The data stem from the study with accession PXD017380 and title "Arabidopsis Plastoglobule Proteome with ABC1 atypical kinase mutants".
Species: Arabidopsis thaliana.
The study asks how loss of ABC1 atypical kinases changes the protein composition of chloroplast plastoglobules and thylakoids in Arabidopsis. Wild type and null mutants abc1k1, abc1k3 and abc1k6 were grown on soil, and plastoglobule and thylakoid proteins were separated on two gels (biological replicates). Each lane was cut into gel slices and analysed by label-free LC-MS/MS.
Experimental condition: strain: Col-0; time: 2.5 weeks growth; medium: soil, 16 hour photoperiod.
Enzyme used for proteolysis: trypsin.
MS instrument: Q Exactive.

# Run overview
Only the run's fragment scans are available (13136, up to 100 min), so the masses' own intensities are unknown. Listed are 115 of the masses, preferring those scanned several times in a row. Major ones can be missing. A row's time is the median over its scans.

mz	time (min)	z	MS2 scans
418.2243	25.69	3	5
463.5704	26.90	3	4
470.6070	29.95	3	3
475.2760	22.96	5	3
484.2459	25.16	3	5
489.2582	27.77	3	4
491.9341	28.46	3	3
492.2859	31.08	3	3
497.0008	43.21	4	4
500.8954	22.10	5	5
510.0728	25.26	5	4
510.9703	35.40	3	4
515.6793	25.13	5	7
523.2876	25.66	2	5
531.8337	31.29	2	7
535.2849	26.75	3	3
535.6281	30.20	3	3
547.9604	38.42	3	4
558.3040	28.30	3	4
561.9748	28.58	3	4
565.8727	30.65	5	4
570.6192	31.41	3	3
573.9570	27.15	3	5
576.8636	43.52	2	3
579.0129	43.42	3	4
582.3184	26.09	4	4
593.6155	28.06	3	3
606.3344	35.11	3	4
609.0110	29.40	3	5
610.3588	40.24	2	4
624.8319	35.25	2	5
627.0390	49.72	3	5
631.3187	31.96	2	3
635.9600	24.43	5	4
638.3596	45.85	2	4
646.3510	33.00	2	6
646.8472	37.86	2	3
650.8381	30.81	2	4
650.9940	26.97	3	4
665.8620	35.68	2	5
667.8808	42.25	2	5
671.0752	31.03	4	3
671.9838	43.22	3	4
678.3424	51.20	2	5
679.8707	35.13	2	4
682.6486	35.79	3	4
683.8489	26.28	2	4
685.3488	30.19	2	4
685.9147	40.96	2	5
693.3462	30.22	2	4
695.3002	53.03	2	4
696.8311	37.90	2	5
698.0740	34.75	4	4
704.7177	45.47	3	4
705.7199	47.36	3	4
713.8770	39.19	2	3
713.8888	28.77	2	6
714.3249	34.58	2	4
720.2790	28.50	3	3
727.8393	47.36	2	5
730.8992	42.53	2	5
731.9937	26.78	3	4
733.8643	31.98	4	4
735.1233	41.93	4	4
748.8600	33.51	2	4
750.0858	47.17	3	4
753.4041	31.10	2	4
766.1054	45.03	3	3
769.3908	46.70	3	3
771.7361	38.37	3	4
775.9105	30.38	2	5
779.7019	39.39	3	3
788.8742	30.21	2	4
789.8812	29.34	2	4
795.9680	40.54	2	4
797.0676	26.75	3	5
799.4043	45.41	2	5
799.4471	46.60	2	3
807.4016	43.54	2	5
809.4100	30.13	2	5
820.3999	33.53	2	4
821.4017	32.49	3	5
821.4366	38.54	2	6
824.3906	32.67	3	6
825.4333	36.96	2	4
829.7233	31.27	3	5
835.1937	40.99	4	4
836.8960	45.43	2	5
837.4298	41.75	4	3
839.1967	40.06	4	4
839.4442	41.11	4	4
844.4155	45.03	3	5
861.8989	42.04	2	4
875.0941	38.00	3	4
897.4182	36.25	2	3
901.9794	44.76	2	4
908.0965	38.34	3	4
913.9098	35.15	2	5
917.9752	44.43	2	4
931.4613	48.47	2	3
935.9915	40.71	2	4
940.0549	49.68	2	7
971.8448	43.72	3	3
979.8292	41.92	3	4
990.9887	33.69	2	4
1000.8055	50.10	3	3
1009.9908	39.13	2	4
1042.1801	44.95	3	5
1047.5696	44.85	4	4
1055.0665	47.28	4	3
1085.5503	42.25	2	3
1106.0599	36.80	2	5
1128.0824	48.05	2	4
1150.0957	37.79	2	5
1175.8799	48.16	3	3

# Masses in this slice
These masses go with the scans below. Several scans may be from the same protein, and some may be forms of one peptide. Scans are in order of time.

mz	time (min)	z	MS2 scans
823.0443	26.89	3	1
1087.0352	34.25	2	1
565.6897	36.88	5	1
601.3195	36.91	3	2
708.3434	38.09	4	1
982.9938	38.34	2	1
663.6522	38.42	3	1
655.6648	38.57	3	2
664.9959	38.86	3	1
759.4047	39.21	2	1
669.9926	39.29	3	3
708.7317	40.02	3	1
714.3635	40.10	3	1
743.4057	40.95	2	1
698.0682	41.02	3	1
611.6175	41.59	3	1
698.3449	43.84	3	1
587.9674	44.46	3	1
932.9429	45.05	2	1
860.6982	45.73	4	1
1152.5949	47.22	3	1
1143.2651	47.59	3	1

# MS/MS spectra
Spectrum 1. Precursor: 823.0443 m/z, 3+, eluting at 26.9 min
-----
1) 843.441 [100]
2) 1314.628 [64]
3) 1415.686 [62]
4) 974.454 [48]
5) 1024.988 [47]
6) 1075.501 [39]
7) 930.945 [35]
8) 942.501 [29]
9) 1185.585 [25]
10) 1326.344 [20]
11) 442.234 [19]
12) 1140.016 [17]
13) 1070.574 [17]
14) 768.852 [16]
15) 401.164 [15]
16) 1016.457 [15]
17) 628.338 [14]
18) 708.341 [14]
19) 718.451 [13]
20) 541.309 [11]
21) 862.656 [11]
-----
Possible peptides:
1) TSETTSSQTETEDQVSQSVTGHK 99%
Labelled peaks: b4-18 401.164, y4 442.234, y5 541.309, y6 628.338, y13^2 708.341, y8 843.441, y17^2 930.945, y9 942.501, y18^2 974.454, y19-17^2 1016.457, y19^2 1024.988, y10 1070.574, y20^2 1075.501, y21^2 1140.016, y11 1185.585, y12 1314.628, y13 1415.686

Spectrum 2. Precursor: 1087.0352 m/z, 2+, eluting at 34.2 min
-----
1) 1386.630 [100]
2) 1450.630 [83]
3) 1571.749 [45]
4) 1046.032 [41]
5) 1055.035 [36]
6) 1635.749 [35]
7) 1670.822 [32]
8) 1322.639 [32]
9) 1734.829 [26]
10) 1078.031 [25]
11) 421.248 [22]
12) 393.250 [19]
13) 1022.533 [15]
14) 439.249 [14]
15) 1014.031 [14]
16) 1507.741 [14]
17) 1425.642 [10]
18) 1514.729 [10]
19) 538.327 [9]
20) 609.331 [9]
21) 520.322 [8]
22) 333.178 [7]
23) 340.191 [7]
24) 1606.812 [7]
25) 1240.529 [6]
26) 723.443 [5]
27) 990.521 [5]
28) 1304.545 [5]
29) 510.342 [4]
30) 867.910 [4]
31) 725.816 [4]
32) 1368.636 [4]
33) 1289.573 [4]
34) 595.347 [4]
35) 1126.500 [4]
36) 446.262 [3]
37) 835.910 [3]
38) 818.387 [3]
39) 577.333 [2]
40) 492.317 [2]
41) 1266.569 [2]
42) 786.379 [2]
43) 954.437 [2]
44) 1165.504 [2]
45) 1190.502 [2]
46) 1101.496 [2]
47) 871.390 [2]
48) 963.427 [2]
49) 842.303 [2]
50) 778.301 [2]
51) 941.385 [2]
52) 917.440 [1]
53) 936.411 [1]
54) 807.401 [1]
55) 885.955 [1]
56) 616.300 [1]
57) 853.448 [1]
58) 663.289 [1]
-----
Possible peptides:
1) EPLVVGKPSTFM[Oxidation]M[Oxidation]DYLADK 99%
Labelled peaks: y3 333.178, b3 340.191, b4-18 421.248, y4 446.262, b5-18 520.322, b5 538.327, b6-18 577.333, b6 595.347, y5 609.331, b7 723.443, y12^2 725.816, y14-64^2 786.379, y14^2 818.387, y15-64^2 835.910, y15^2 867.910, y7 871.390, y16^2 917.440, prec-64^2 1055.035, prec-18^2 1078.031, y9-64 1101.496, y9 1165.504, y11-64 1289.573, y12-64 1386.630, y12 1450.630, y13-64 1514.729, y14-64 1571.749, y14 1635.749, y15-64 1670.822, y15 1734.829

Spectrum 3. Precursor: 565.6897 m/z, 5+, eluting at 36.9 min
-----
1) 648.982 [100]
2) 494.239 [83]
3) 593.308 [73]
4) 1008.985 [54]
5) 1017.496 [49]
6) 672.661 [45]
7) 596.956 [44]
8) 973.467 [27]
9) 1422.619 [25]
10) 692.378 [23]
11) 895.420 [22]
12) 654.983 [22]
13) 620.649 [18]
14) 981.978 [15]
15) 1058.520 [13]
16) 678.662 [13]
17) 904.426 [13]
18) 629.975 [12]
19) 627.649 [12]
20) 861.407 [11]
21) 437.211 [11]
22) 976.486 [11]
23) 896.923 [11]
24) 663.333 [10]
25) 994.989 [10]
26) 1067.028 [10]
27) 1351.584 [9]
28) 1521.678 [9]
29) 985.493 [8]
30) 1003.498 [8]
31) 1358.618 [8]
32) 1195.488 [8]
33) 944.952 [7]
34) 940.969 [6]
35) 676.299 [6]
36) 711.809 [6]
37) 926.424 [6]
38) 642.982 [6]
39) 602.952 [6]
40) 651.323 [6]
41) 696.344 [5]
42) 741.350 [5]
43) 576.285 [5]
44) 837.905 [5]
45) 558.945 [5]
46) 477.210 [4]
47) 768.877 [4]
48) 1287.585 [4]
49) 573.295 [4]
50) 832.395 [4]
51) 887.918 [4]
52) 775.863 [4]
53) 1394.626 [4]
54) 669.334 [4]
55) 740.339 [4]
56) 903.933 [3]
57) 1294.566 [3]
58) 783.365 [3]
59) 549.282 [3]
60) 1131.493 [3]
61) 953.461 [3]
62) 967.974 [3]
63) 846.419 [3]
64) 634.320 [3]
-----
Possible peptides:
1) QIELKPGFLM[Oxidation]EHDHDVGAVVVGFDR 90%
Labelled peaks: y3 437.211, y4-17 477.210, y4 494.239, y5-17 576.285, y5 593.308, b15^3 602.952, b17^3 654.983, b18^3 678.662, y6 692.378, b13-18^2 768.877, b14-17^2 837.905, b14^2 846.419, b15-17^2 895.420, b15^2 903.933, b16-17^2 944.952, b16^2 953.461, b17-17^2 973.467, b17^2 981.978, b18-17^2 1008.985, b18^2 1017.496, y19^2 1058.520, b19^2 1067.028

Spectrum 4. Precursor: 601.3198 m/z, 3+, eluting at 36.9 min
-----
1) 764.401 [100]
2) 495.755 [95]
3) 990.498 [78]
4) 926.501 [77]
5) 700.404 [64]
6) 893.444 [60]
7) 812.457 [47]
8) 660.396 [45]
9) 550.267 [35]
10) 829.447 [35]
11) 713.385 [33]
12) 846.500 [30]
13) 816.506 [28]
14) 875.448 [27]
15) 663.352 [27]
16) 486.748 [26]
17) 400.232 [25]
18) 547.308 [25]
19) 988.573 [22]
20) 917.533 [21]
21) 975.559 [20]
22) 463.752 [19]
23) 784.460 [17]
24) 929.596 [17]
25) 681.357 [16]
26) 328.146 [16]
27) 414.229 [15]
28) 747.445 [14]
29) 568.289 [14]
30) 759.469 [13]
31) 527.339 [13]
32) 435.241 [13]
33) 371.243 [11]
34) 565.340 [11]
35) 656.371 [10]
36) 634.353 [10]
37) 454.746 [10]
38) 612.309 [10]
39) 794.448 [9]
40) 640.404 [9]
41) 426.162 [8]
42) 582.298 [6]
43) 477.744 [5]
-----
Possible peptides:
1) GDKLIEGVPETLDM[Oxidation]LR 99%
Labelled peaks: y3-64 371.243, y3 435.241, y8-64^2 463.752, y8-18^2 486.748, y8^2 495.755, y4 550.267, b6 656.371, y5 663.352, y6-64 700.404, b7 713.385, y6 764.401, a8 784.460, b8-18 794.448, b8 812.457, y7-64 829.447, y7 893.444, y8-64 926.501, y8 990.498

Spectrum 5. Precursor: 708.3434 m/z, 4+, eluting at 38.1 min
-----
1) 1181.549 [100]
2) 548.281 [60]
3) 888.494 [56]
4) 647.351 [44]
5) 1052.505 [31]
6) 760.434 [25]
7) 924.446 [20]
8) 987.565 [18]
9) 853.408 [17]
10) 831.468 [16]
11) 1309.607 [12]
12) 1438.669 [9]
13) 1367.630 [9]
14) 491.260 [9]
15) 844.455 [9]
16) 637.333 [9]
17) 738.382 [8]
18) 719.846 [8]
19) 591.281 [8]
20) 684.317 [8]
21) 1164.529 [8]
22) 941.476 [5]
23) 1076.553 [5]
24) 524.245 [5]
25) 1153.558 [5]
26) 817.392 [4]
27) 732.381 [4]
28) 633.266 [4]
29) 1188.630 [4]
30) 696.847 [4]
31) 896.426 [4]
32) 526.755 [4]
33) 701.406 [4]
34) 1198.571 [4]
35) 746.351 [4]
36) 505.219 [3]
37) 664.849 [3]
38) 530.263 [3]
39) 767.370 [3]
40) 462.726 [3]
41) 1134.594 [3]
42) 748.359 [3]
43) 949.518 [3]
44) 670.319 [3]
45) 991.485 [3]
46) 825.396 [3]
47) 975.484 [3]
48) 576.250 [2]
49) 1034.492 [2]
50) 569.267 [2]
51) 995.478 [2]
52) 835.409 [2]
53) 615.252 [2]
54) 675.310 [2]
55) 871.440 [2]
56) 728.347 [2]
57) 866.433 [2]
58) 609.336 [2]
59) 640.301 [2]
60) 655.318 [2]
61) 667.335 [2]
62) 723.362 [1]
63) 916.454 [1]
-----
Possible peptides:
1) DAVTHLTDAQEWAGGGSM[Oxidation]VGALVGSTQR 99%
Labelled peaks: b9^2 462.726, y4 491.260, b5 524.245, b10^2 526.755, y5-18 530.263, y5 548.281, b11^2 591.281, a6 609.336, b6 637.333, y6 647.351, y15-64^2 664.849, b12-18^2 675.310, b12^2 684.317, y15^2 696.847, b13^2 719.846, y16-18^2 723.362, b7 738.382, y7 760.434, y8 831.468, b8-18 835.409, b8 853.408, y9 888.494, b9 924.446, y10 987.565, b10-18 1034.492, b10 1052.505, y11 1134.594, a11 1153.558, b11-17 1164.529, b11 1181.549, b12 1367.630, b13 1438.669

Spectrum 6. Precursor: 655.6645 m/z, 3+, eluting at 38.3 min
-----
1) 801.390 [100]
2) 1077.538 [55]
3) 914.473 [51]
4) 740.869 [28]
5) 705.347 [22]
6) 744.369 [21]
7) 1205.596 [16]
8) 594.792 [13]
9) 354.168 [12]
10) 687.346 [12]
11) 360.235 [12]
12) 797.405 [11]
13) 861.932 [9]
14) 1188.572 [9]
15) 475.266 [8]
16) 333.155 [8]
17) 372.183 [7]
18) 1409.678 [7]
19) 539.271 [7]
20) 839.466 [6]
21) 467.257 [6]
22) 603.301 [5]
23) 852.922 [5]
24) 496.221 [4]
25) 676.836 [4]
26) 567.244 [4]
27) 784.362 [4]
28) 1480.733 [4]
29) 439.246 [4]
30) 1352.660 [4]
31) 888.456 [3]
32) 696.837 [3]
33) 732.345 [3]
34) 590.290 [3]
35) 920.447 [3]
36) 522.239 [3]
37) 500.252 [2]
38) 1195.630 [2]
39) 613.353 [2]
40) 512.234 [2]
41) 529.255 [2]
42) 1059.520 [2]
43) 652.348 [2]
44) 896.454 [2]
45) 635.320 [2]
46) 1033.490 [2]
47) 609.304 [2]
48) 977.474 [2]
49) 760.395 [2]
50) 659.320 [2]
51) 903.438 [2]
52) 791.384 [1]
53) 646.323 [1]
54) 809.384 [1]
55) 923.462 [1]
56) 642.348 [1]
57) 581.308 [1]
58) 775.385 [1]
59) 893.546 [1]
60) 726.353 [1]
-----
Possible peptides:
1) ELELAGFQYLGGPDDGKR 99%
Labelled peaks: int. GFQ 333.155, b3-18 354.168, y3 360.235, b3 372.183, b4-18 467.257, y4 475.266, int. GFQY 496.221, y10^2 539.271, y5 590.290, y11-17^2 594.792, y11^2 603.301, y12^2 676.836, y6 687.346, y13-17^2 696.837, y13^2 705.347, y7-18 726.353, y14-17^2 732.345, y14^2 740.869, y7 744.369, b7 760.395, y8-17 784.362, y15^2 797.405, y8 801.390, y16-18^2 852.922, y16^2 861.932, b8 888.456, y9-18 896.454, y9 914.473, b9-18 1033.490, y10-18 1059.520, y10 1077.538, y11-17 1188.572, y11 1205.596, y12 1352.660, y13 1409.678, y14 1480.733

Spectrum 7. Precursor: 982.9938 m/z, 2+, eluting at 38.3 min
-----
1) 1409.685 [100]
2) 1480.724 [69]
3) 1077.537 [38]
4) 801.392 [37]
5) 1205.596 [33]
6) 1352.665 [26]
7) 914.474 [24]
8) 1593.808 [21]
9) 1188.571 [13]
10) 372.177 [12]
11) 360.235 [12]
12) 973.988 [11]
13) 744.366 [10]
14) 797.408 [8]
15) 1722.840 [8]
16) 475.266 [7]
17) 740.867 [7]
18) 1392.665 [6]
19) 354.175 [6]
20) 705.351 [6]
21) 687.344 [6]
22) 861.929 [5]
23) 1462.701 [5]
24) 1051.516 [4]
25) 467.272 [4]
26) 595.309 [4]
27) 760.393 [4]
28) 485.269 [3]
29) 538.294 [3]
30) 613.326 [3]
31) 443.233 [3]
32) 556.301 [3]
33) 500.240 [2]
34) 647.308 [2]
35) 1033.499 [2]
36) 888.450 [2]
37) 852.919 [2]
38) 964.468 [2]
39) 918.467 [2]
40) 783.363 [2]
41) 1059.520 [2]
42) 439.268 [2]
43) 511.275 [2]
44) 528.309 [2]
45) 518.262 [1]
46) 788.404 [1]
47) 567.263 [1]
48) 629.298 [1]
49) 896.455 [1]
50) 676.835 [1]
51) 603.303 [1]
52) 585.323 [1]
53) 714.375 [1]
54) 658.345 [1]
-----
Same neutral mass as scan 6, at another charge and at about the same time. Shared peaks include scan 6's y12, y12^2, y13, y13^2, y14, y14^2, y15^2 and y16^2.
Possible peptides:
1) ELELAGFQYLGGPDDGKR 99%
Labelled peaks: y3 360.235, b3 372.177, y4 475.266, a5 528.309, b5-18 538.294, b5 556.301, a6 585.323, b6-18 595.309, y11^2 603.303, b6 613.326, y12^2 676.835, y6 687.344, y13^2 705.351, y14^2 740.867, y7 744.366, b7 760.393, y15-18^2 788.404, y15^2 797.408, y8 801.392, y16-18^2 852.919, y16^2 861.929, b8 888.450, y9-18 896.455, y9 914.474, y17^2 918.467, prec-18^2 973.988, b9-18 1033.499, b9 1051.516, y10-18 1059.520, y10 1077.537, y11-17 1188.571, y11 1205.596, y12 1352.665, y13-17 1392.665, y13 1409.685, y14-18 1462.701, y14 1480.724, y15 1593.808, y16 1722.840

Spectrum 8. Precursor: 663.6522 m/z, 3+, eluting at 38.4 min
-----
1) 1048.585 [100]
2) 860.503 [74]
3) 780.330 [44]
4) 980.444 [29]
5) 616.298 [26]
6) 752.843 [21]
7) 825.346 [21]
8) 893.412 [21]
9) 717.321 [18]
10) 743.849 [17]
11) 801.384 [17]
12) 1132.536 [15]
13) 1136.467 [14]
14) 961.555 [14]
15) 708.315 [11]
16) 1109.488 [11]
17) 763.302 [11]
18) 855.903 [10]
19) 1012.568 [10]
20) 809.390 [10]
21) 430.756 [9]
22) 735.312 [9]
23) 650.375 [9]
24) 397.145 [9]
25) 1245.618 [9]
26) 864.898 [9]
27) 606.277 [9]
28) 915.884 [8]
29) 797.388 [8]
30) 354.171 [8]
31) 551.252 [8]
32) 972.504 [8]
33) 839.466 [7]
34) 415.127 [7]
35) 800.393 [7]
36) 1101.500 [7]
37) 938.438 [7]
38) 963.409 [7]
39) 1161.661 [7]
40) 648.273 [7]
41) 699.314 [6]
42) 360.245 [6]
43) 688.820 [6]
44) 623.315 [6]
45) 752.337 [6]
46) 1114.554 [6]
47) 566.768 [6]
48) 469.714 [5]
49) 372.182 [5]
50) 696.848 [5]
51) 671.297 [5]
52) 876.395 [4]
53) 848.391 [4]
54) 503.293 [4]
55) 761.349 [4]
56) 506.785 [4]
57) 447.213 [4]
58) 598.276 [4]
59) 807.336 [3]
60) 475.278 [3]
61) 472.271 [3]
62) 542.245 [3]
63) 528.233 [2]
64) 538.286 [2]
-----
Possible peptides:
1) ELELAGFQYLGGPDDGKR with an aluminium ion in place of three protons (+23.958 Da) (unlocalised) 40%
Labelled peaks: b3-18 354.171, y3 360.245, b3 372.182, y9^2 469.714, b5-18 538.286, y10-18^2 542.245, y10^2 551.252, y11-18^2 606.277, y12^2 688.820, y13-18^2 708.315, y13^2 717.321, y14-18^2 743.849, y14^2 752.843, y15-18^2 800.393, y8-18 807.336, y15^2 809.390, y8 825.346, y16-18^2 864.898, y9 938.438, y10 1101.500

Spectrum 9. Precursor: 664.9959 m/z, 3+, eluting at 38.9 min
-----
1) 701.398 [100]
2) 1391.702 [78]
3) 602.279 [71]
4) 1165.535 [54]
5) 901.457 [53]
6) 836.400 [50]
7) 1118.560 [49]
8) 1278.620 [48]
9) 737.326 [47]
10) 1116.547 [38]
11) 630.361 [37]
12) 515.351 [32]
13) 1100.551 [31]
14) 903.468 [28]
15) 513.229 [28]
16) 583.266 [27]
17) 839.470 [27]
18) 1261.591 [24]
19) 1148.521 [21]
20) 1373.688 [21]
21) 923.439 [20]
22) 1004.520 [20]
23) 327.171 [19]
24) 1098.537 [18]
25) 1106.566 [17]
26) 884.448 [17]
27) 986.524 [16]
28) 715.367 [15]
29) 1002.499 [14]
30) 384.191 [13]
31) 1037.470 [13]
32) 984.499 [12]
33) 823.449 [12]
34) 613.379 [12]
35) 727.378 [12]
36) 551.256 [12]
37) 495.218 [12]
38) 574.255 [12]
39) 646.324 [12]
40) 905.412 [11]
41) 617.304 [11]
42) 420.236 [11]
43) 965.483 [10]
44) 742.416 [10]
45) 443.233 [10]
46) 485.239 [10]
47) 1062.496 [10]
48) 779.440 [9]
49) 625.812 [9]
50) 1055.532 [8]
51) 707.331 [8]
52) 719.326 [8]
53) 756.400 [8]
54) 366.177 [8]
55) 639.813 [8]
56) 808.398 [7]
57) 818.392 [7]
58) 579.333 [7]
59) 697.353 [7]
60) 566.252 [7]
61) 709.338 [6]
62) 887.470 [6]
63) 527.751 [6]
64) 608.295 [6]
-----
Possible peptides:
1) KDYGSWVSNQLIPQTGEA 90%
Labelled peaks: int. PQT 327.171, int. PQTG 384.191, int. PQTGE 513.229, b5 551.256, b10^2 583.266, y6 602.279, b11^2 639.813, y7-18 697.353, a6 709.338, y7 715.367, b6-18 719.326, b6 737.326, a7 808.398, b7-18 818.392, b7 836.400, b8-18 905.412, b8 923.439, b9 1037.470, b10-17 1148.521, b10 1165.535, b11-17 1261.591, b11 1278.620, b12-18 1373.688, b12 1391.702

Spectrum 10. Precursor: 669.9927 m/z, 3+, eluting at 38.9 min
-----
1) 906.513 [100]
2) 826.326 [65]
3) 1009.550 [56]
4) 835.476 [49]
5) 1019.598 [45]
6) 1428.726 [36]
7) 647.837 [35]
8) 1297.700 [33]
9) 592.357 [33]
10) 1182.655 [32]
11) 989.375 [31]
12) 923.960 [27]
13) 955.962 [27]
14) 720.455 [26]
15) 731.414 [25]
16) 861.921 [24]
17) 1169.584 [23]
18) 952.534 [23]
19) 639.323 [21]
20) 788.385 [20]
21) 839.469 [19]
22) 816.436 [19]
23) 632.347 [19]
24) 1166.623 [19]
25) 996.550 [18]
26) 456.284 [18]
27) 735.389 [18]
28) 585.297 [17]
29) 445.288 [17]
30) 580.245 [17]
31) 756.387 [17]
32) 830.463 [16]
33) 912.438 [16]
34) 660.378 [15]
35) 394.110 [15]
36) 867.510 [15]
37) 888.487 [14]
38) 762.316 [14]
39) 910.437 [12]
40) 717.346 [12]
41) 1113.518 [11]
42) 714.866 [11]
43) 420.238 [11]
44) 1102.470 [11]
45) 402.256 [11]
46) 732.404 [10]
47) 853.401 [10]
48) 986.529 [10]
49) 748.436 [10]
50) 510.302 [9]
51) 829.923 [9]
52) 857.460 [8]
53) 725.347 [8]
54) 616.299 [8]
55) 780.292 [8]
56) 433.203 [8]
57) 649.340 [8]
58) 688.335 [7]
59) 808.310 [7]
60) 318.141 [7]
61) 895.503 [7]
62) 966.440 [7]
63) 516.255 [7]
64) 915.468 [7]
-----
Possible peptides:
1) PSTFM[Oxidation]MDYLADKFGIQK 99%
Labelled peaks: int. M[Oxidation]MD 394.110, b4 433.203, y4 445.288, y9^2 510.302, b5 580.245, y5 592.357, y11^2 649.340, y12^2 714.866, y6 720.455, y13-64^2 756.387, b7-64 762.316, y13^2 788.385, b7-18 808.310, b7 826.326, y14-64^2 829.923, y7 835.476, y14-17^2 853.401, y14^2 861.921, y8-18 888.487, y8 906.513, y15^2 912.438, y16-64^2 923.960, y16^2 955.962, b8 989.375, y9 1019.598, b9 1102.470, y10 1182.655, y11 1297.700, y12 1428.726

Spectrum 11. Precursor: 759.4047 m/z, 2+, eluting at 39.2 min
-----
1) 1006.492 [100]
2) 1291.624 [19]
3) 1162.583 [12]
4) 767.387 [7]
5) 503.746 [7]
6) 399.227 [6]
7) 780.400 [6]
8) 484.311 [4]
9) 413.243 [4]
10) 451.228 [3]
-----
Possible peptides:
1) LIEGVPETLDM[Dioxidation]LR 85%
Labelled peaks: int. IEGV 399.227, b4 413.243, y3 451.228, y8^2 503.746, y6 780.400, y8 1006.492, y10 1162.583, y11 1291.624

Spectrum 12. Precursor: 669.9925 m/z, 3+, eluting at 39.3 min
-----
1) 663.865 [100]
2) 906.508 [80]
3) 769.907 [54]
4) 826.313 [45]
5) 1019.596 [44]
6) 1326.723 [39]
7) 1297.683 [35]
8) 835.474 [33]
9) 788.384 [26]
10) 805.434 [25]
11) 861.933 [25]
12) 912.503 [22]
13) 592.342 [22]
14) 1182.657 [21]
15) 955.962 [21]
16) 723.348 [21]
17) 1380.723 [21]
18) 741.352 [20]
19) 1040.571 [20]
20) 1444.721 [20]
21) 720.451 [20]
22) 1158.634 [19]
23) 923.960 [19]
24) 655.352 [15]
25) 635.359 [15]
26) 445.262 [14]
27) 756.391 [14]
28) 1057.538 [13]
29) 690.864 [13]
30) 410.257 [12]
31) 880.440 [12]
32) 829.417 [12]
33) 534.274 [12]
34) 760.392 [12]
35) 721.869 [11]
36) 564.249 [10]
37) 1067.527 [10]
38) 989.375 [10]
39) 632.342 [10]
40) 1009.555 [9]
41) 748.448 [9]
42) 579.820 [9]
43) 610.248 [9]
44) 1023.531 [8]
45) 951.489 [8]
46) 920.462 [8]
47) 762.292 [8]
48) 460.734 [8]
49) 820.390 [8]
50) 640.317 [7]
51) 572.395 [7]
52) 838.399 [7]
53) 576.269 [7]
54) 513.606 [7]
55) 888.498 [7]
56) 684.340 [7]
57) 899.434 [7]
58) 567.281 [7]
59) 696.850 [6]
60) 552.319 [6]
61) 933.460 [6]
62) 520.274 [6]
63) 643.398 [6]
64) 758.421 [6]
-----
The same precursor as scan 10 and at about the same time. A modification may sit on another residue here, which would move the fragments between the two sites. Recurring here: scan 10's y6, y7, y8, y9, y10, y11, y13^2 and y16^2.
Possible peptides:
1) PSTFMM[Oxidation]DYLADKFGIQK 95%
Labelled peaks: b5 564.249, y5 592.342, y6 720.451, y13^2 788.384, b7 826.313, y7 835.474, y8-18 888.498, y8 906.508, y16-64^2 923.960, y16^2 955.962, b8 989.375, y9 1019.596, y10 1182.657, y11 1297.683, y12-64 1380.723, y12 1444.721

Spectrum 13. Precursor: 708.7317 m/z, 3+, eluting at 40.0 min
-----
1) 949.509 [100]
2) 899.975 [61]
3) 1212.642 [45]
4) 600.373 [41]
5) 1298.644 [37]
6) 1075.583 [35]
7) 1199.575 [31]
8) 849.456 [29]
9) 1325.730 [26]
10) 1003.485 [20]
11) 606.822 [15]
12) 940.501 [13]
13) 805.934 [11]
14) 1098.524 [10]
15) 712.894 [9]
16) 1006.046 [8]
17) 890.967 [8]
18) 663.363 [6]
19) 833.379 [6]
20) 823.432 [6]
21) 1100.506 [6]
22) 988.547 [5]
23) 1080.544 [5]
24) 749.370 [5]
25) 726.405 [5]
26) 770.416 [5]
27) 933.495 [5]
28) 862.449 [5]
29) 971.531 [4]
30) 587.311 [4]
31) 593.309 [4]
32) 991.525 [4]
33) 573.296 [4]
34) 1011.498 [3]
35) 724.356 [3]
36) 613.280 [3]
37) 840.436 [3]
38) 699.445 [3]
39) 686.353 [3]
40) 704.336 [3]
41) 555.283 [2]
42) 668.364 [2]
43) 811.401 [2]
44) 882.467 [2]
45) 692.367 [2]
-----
Possible peptides:
1) IIVTSADVLHSW[Dioxidation]AVPSLGVK 90%
Labelled peaks: y6 600.373, y11^2 606.822, y12^2 663.363, y7 699.445, y13^2 712.894, y14^2 770.416, y15^2 805.934, y16-18^2 840.436, y16^2 849.456, y17-18^2 890.967, y17^2 899.975, y18-18^2 940.501, y18^2 949.509, y9-17 971.531, y9 988.547, y19^2 1006.046, y10 1075.583, y11 1212.642, y12 1325.730

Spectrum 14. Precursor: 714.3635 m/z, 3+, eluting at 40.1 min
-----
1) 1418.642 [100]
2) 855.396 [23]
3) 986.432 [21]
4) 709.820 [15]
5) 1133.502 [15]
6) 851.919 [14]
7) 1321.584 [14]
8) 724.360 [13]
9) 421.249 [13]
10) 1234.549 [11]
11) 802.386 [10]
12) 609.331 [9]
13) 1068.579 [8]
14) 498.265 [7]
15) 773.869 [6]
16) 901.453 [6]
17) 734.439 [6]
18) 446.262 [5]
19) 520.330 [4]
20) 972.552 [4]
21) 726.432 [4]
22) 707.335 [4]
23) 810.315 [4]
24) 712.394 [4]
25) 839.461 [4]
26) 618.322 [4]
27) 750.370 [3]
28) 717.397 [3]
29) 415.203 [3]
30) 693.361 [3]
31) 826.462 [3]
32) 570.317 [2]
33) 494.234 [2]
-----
Relative to scan 2, this peptide measures about 31.99 Da lighter. Recurring here: scan 2's y4 and y5. Moved by the same mass, divided by the ion's charge: scan 2's y9 to 1133.502, y12 to 1418.642, y12^2 to 709.820, y14^2 to 802.386, y15^2 to 851.919.
Possible peptides:
1) EPLVVGKPSTFMMDYLADK 99%
Labelled peaks: b4-18 421.249, y4 446.262, y5 609.331, y6-17 707.335, y12^2 709.820, y6 724.360, y13^2 773.869, y14^2 802.386, y15^2 851.919, y7 855.396, y16^2 901.453, y8 986.432, y9 1133.502, y10 1234.549, y11 1321.584, y12 1418.642

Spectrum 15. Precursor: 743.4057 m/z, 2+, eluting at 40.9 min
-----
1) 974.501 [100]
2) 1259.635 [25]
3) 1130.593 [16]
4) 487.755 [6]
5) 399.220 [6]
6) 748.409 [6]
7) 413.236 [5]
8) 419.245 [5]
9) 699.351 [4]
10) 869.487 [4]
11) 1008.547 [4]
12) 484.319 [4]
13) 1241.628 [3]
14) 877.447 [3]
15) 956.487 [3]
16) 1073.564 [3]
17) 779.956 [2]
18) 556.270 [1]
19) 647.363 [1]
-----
Relative to scan 11, this peptide measures about 32.00 Da lighter. Moved by the same mass, divided by the ion's charge: that scan's y6 to 748.409, y8 to 974.501, y8^2 to 487.755, y10 to 1130.593, y11 to 1259.635.
Possible peptides:
1) LIEGVPETLDMLR 99%
Labelled peaks: y3 419.245, y8^2 487.755, y5 647.363, y6 748.409, y7 877.447, y8-18 956.487, y8 974.501, y9 1073.564, y10 1130.593, y11-18 1241.628, y11 1259.635

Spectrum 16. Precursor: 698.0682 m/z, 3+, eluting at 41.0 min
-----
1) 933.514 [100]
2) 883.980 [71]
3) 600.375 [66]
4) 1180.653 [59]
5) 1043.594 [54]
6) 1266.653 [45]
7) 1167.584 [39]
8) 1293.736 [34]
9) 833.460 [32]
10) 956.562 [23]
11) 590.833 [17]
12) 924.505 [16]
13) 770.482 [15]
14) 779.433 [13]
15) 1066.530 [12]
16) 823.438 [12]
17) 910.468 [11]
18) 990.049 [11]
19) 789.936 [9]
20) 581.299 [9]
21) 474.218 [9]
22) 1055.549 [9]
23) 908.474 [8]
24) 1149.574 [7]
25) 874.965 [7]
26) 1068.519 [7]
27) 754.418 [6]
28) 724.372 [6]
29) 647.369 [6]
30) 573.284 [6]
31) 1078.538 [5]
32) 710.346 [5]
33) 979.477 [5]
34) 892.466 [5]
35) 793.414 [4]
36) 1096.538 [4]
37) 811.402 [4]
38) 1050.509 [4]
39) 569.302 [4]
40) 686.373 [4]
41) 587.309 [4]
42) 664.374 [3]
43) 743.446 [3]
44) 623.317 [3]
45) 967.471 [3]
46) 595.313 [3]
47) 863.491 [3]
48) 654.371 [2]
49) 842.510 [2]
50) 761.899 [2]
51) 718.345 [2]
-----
Compared with scan 13, the neutral mass is about 31.99 Da lighter. Recurring here: scan 13's y6. Moved by the same mass, divided by the ion's charge: that scan's y9 to 956.562, y10 to 1043.594, y11 to 1180.653, y11^2 to 590.833, y12 to 1293.736.
Possible peptides:
1) IIVTSADVLHSWAVPSLGVK 99%
Labelled peaks: y11^2 590.833, y6 600.375, y12^2 647.369, y14^2 754.418, y8 770.482, y15^2 789.936, y16^2 833.460, y17^2 883.980, y18-18^2 924.505, y18^2 933.514, y9 956.562, y19^2 990.049, y10 1043.594, y11 1180.653, y12 1293.736

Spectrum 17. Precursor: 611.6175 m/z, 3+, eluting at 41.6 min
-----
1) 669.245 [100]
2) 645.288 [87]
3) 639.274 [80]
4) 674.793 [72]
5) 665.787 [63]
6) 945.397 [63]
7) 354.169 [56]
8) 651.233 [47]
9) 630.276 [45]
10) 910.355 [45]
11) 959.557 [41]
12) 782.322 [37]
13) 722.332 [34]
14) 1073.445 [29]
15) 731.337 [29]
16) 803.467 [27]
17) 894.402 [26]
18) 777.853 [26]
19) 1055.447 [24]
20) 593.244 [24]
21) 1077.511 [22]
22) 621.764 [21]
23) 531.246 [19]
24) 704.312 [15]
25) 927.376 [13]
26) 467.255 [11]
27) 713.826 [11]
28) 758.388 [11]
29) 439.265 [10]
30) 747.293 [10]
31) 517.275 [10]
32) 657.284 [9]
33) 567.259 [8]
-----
Possible peptides:
1) ELELAGFQYLGGPDDGK with an aluminium ion in place of three protons (+23.958 Da); the site is not settled 40%
Labelled peaks: b3-18 354.169, b4-18 467.255, y12-18^2 630.276, y12^2 639.274, y7-18 651.233, y13-18^2 665.787, y7 669.245, y13^2 674.793, y14-18^2 722.332, y14^2 731.337, y8 782.322, y9-18 927.376, y9 945.397, y10-18 1055.447, y10 1073.445

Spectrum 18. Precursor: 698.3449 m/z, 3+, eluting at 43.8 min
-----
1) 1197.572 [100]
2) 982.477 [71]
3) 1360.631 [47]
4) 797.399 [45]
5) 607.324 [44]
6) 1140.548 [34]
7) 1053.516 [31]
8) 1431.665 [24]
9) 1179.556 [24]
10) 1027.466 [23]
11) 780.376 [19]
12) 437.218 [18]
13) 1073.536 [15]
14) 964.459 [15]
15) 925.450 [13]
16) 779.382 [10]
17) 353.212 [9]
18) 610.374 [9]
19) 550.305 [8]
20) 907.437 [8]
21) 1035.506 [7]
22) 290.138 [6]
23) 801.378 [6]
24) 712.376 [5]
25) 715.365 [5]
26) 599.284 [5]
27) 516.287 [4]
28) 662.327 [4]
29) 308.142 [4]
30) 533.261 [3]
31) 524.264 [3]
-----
Possible peptides:
1) GNLLYTAYGSAGQW[Trp->Kynurenin]GLFDR 90%
Labelled peaks: y3 437.218, y4 550.305, y11^2 599.284, y5 607.324, y6-18 779.382, y6-17 780.376, y6 797.399, y7-18 907.437, y7 925.450, y8-18 964.459, y8 982.477, y9-18 1035.506, y9 1053.516, y10 1140.548, y11-18 1179.556, y11 1197.572, y12 1360.631, y13 1431.665

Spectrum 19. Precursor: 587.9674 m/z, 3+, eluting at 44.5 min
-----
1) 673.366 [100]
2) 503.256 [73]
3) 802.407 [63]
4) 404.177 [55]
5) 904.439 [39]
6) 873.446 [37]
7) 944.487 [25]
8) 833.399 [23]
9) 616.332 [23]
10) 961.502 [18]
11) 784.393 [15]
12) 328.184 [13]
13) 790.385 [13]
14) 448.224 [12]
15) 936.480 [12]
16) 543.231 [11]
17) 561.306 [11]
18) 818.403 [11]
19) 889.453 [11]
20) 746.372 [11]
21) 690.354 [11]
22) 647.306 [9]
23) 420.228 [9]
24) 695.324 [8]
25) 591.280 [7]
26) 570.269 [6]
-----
Possible peptides:
1) VSNFLEQAAEGLVDGGR 99%
Labelled peaks: y7-18^2 328.184, a4 420.228, b4 448.224, y5 503.256, b5 561.306, y6 616.332, y7 673.366, b6 690.354, y8-18 784.393, y8 802.407, b7 818.403, y9 873.446, b8 889.453, y10 944.487

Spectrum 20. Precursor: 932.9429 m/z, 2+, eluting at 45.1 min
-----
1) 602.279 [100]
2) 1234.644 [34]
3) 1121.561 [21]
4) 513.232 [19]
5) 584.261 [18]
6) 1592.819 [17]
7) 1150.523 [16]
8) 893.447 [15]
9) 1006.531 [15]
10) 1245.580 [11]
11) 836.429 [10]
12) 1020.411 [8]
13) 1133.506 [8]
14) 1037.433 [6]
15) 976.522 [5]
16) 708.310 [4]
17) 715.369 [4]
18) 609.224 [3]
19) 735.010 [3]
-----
Compared with scan 9, this peptide measures about 128.09 Da lighter. Recurring here: that scan's y6 and y7. Shifted by that mass: scan 9's b6 to 609.224 (b5 here), b7 to 708.310 (b6 here), b10 to 1037.433 (b9 here), b11 to 1150.523 (b10 here).
Possible peptides:
1) DYGSWVSNQLIPQTGEA 90%
Labelled peaks: int. PQTGE 513.232, y6-18 584.261, y6 602.279, b5 609.224, b6 708.310, y7 715.369, b9-17 1020.411, b9 1037.433, b10-17 1133.506, b10 1150.523, b11-18 1245.580

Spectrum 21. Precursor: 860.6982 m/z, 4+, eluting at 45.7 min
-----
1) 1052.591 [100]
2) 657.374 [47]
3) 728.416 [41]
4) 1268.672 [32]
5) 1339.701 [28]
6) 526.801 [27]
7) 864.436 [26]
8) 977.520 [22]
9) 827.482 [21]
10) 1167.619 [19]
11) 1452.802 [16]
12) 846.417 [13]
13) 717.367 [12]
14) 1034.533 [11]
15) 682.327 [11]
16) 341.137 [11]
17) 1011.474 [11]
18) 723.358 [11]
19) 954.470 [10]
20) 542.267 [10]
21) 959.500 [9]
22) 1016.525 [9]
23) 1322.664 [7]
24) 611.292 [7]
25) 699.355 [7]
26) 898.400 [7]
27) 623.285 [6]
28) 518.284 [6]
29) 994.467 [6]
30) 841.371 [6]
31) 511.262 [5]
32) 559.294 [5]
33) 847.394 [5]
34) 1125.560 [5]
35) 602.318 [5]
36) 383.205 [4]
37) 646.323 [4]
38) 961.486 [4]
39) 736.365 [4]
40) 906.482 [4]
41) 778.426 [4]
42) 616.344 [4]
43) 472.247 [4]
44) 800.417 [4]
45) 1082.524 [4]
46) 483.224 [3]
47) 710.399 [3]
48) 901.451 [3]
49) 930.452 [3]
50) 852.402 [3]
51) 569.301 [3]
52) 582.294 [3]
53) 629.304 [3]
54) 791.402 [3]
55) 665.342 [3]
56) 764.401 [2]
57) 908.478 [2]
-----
Possible peptides:
1) QLAVM[Oxidation]SAFLGPDQAATEQLLATDPQVAPWVQK 90%
Labelled peaks: int. PDQAA 483.224, y9-17^2 518.284, y9^2 526.801, b5-17 542.267, b5 559.294, b6-17 629.304, b6 646.323, y5 657.374, b7-18 699.355, b7 717.367, y6 728.416, y30^4 800.417, y7 827.482, b8-18 846.417, b8-17 847.394, b8 864.436, b9-18 959.500, b9 977.520, b10-18 1016.525, b10 1034.533, y9 1052.591, y10 1167.619, y11 1268.672, y12-17 1322.664, y12 1339.701, y13 1452.802

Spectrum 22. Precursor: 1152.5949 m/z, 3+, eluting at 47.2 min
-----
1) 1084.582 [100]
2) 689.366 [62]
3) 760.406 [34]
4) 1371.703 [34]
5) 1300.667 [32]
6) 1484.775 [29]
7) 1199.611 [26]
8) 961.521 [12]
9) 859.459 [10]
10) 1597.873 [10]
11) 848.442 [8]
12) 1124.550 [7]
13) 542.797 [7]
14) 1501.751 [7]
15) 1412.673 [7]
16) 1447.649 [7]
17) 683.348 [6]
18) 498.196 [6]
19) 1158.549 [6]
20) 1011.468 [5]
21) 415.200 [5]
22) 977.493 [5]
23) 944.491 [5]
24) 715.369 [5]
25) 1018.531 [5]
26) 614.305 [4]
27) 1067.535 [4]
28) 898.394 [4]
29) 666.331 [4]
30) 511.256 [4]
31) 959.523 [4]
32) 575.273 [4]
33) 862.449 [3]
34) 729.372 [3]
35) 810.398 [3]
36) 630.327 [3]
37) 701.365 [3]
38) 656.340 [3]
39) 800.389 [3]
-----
Possible peptides:
1) QLAVMSAFLGPDQAATEQLLATDPQVAPW[Dioxidation]VQK 35%
Labelled peaks: int. PW[Dioxidation]V 415.200, y9^2 542.797, y4-17 575.273, b6 630.327, b7-18 683.348, y5 689.366, b7 701.365, y6 760.406, b8 848.442, y7 859.459, b9-17 944.491, b9 961.521, b10 1018.531, y9-17 1067.535, y9 1084.582, y10 1199.611, y11 1300.667, y12 1371.703, b14-17 1412.673, y13 1484.775, y14 1597.873

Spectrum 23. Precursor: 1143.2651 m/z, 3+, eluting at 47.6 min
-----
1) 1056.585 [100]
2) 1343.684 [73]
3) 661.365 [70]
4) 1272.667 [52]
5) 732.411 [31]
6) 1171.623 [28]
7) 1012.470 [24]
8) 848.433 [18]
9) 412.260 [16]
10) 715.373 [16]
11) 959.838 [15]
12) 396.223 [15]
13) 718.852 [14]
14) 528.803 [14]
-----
Possible peptides:
1) QLAVMSAFLGPDQAATEQLLATDPQVAPW[Trp->Kynurenin]VQK 35%
Labelled peaks: b4 412.260, y9^2 528.803, y5 661.365, y6-17 715.373, y6 732.411, b8 848.433, y9 1056.585, y10 1171.623, y11 1272.667, y12 1343.684

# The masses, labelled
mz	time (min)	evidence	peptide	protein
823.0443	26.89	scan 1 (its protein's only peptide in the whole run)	TSETTSSQTETEDQVSQSVTGHK	Uncharacterized protein (A0A654FQ85) (rests on one peptide)
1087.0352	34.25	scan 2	EPLVVGKPSTFM[Oxidation]M[Oxidation]DYLADK	PGLP1B (or a close relative)
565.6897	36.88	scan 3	QIELKPGFLM[Oxidation]EHDHDVGAVVVGFDR	PGLP1B (or a close relative)
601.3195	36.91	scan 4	GDKLIEGVPETLDM[Oxidation]LR	PGLP1B (or a close relative)
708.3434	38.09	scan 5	DAVTHLTDAQEWAGGGSM[Oxidation]VGALVGSTQR	PGLP1B (or a close relative)
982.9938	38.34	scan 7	ELELAGFQYLGGPDDGKR	PGLP1B (or a close relative)
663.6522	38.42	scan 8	ELELAGFQYLGGPDDGKR with an aluminium ion in place of three protons (+23.958 Da) (unlocalised) (only a guess)	PGLP1B (or a close relative), if the peptide is right
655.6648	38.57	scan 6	ELELAGFQYLGGPDDGKR	PGLP1B (or a close relative)
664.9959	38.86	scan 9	KDYGSWVSNQLIPQTGEA	COX2
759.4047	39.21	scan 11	LIEGVPETLDM[Dioxidation]LR	PGLP1B (or a close relative)
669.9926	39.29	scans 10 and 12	PSTFM[Oxidation]MDYLADKFGIQK	PGLP1B (or a close relative)
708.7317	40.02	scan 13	IIVTSADVLHSW[Dioxidation]AVPSLGVK	COX2
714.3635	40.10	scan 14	EPLVVGKPSTFMMDYLADK	PGLP1B (or a close relative)
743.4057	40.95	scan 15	LIEGVPETLDMLR	PGLP1B (or a close relative)
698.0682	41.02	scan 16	IIVTSADVLHSWAVPSLGVK	COX2
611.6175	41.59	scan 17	ELELAGFQYLGGPDDGK and an aluminium ion in place of three protons (+23.958 Da), position not fixed by the fragments (only a guess)	PGLP1B (or a close relative), if the peptide is right
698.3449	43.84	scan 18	GNLLYTAYGSAGQW[Trp->Kynurenin]GLFDR	TL29
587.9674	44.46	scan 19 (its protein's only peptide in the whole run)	VSNFLEQAAEGLVDGGR	SMT1 (rests on one peptide)
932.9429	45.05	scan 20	DYGSWVSNQLIPQTGEA	COX2
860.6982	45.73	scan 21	QLAVM[Oxidation]SAFLGPDQAATEQLLATDPQVAPWVQK	TL29
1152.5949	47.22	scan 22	QLAVMSAFLGPDQAATEQLLATDPQVAPW[Dioxidation]VQK (only a guess)	TL29, if the peptide is right
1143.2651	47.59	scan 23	QLAVMSAFLGPDQAATEQLLATDPQVAPW[Trp->Kynurenin]VQK (only a guess)	TL29, if the peptide is right

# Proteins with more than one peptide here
- Scans 2, 3, 4, 5, 6, 7, 10, 11, 12, 14 and 15: 7 peptides of Phosphoglycolate phosphatase 1B, chloroplastic (PGLP1B, P0DKC4). These scans cover residues 93-108, 177-219 and 247-298 of its 362 residues. Each could also come from a close relative. Scans 8 and 17 may belong here too.
- Scans 9, 13, 16 and 20: 3 peptides of Cytochrome c oxidase subunit 2 (COX2, P93285). These scans cover residues 178-197 and 243-260 of its 260 residues.
- Scans 18 and 21: 2 peptides of Thylakoid lumenal 29 kDa protein, chloroplastic (TL29, P82281). These scans cover residues 210-228 and 268-299 of its 349 residues. Scans 22 and 23 may belong here too.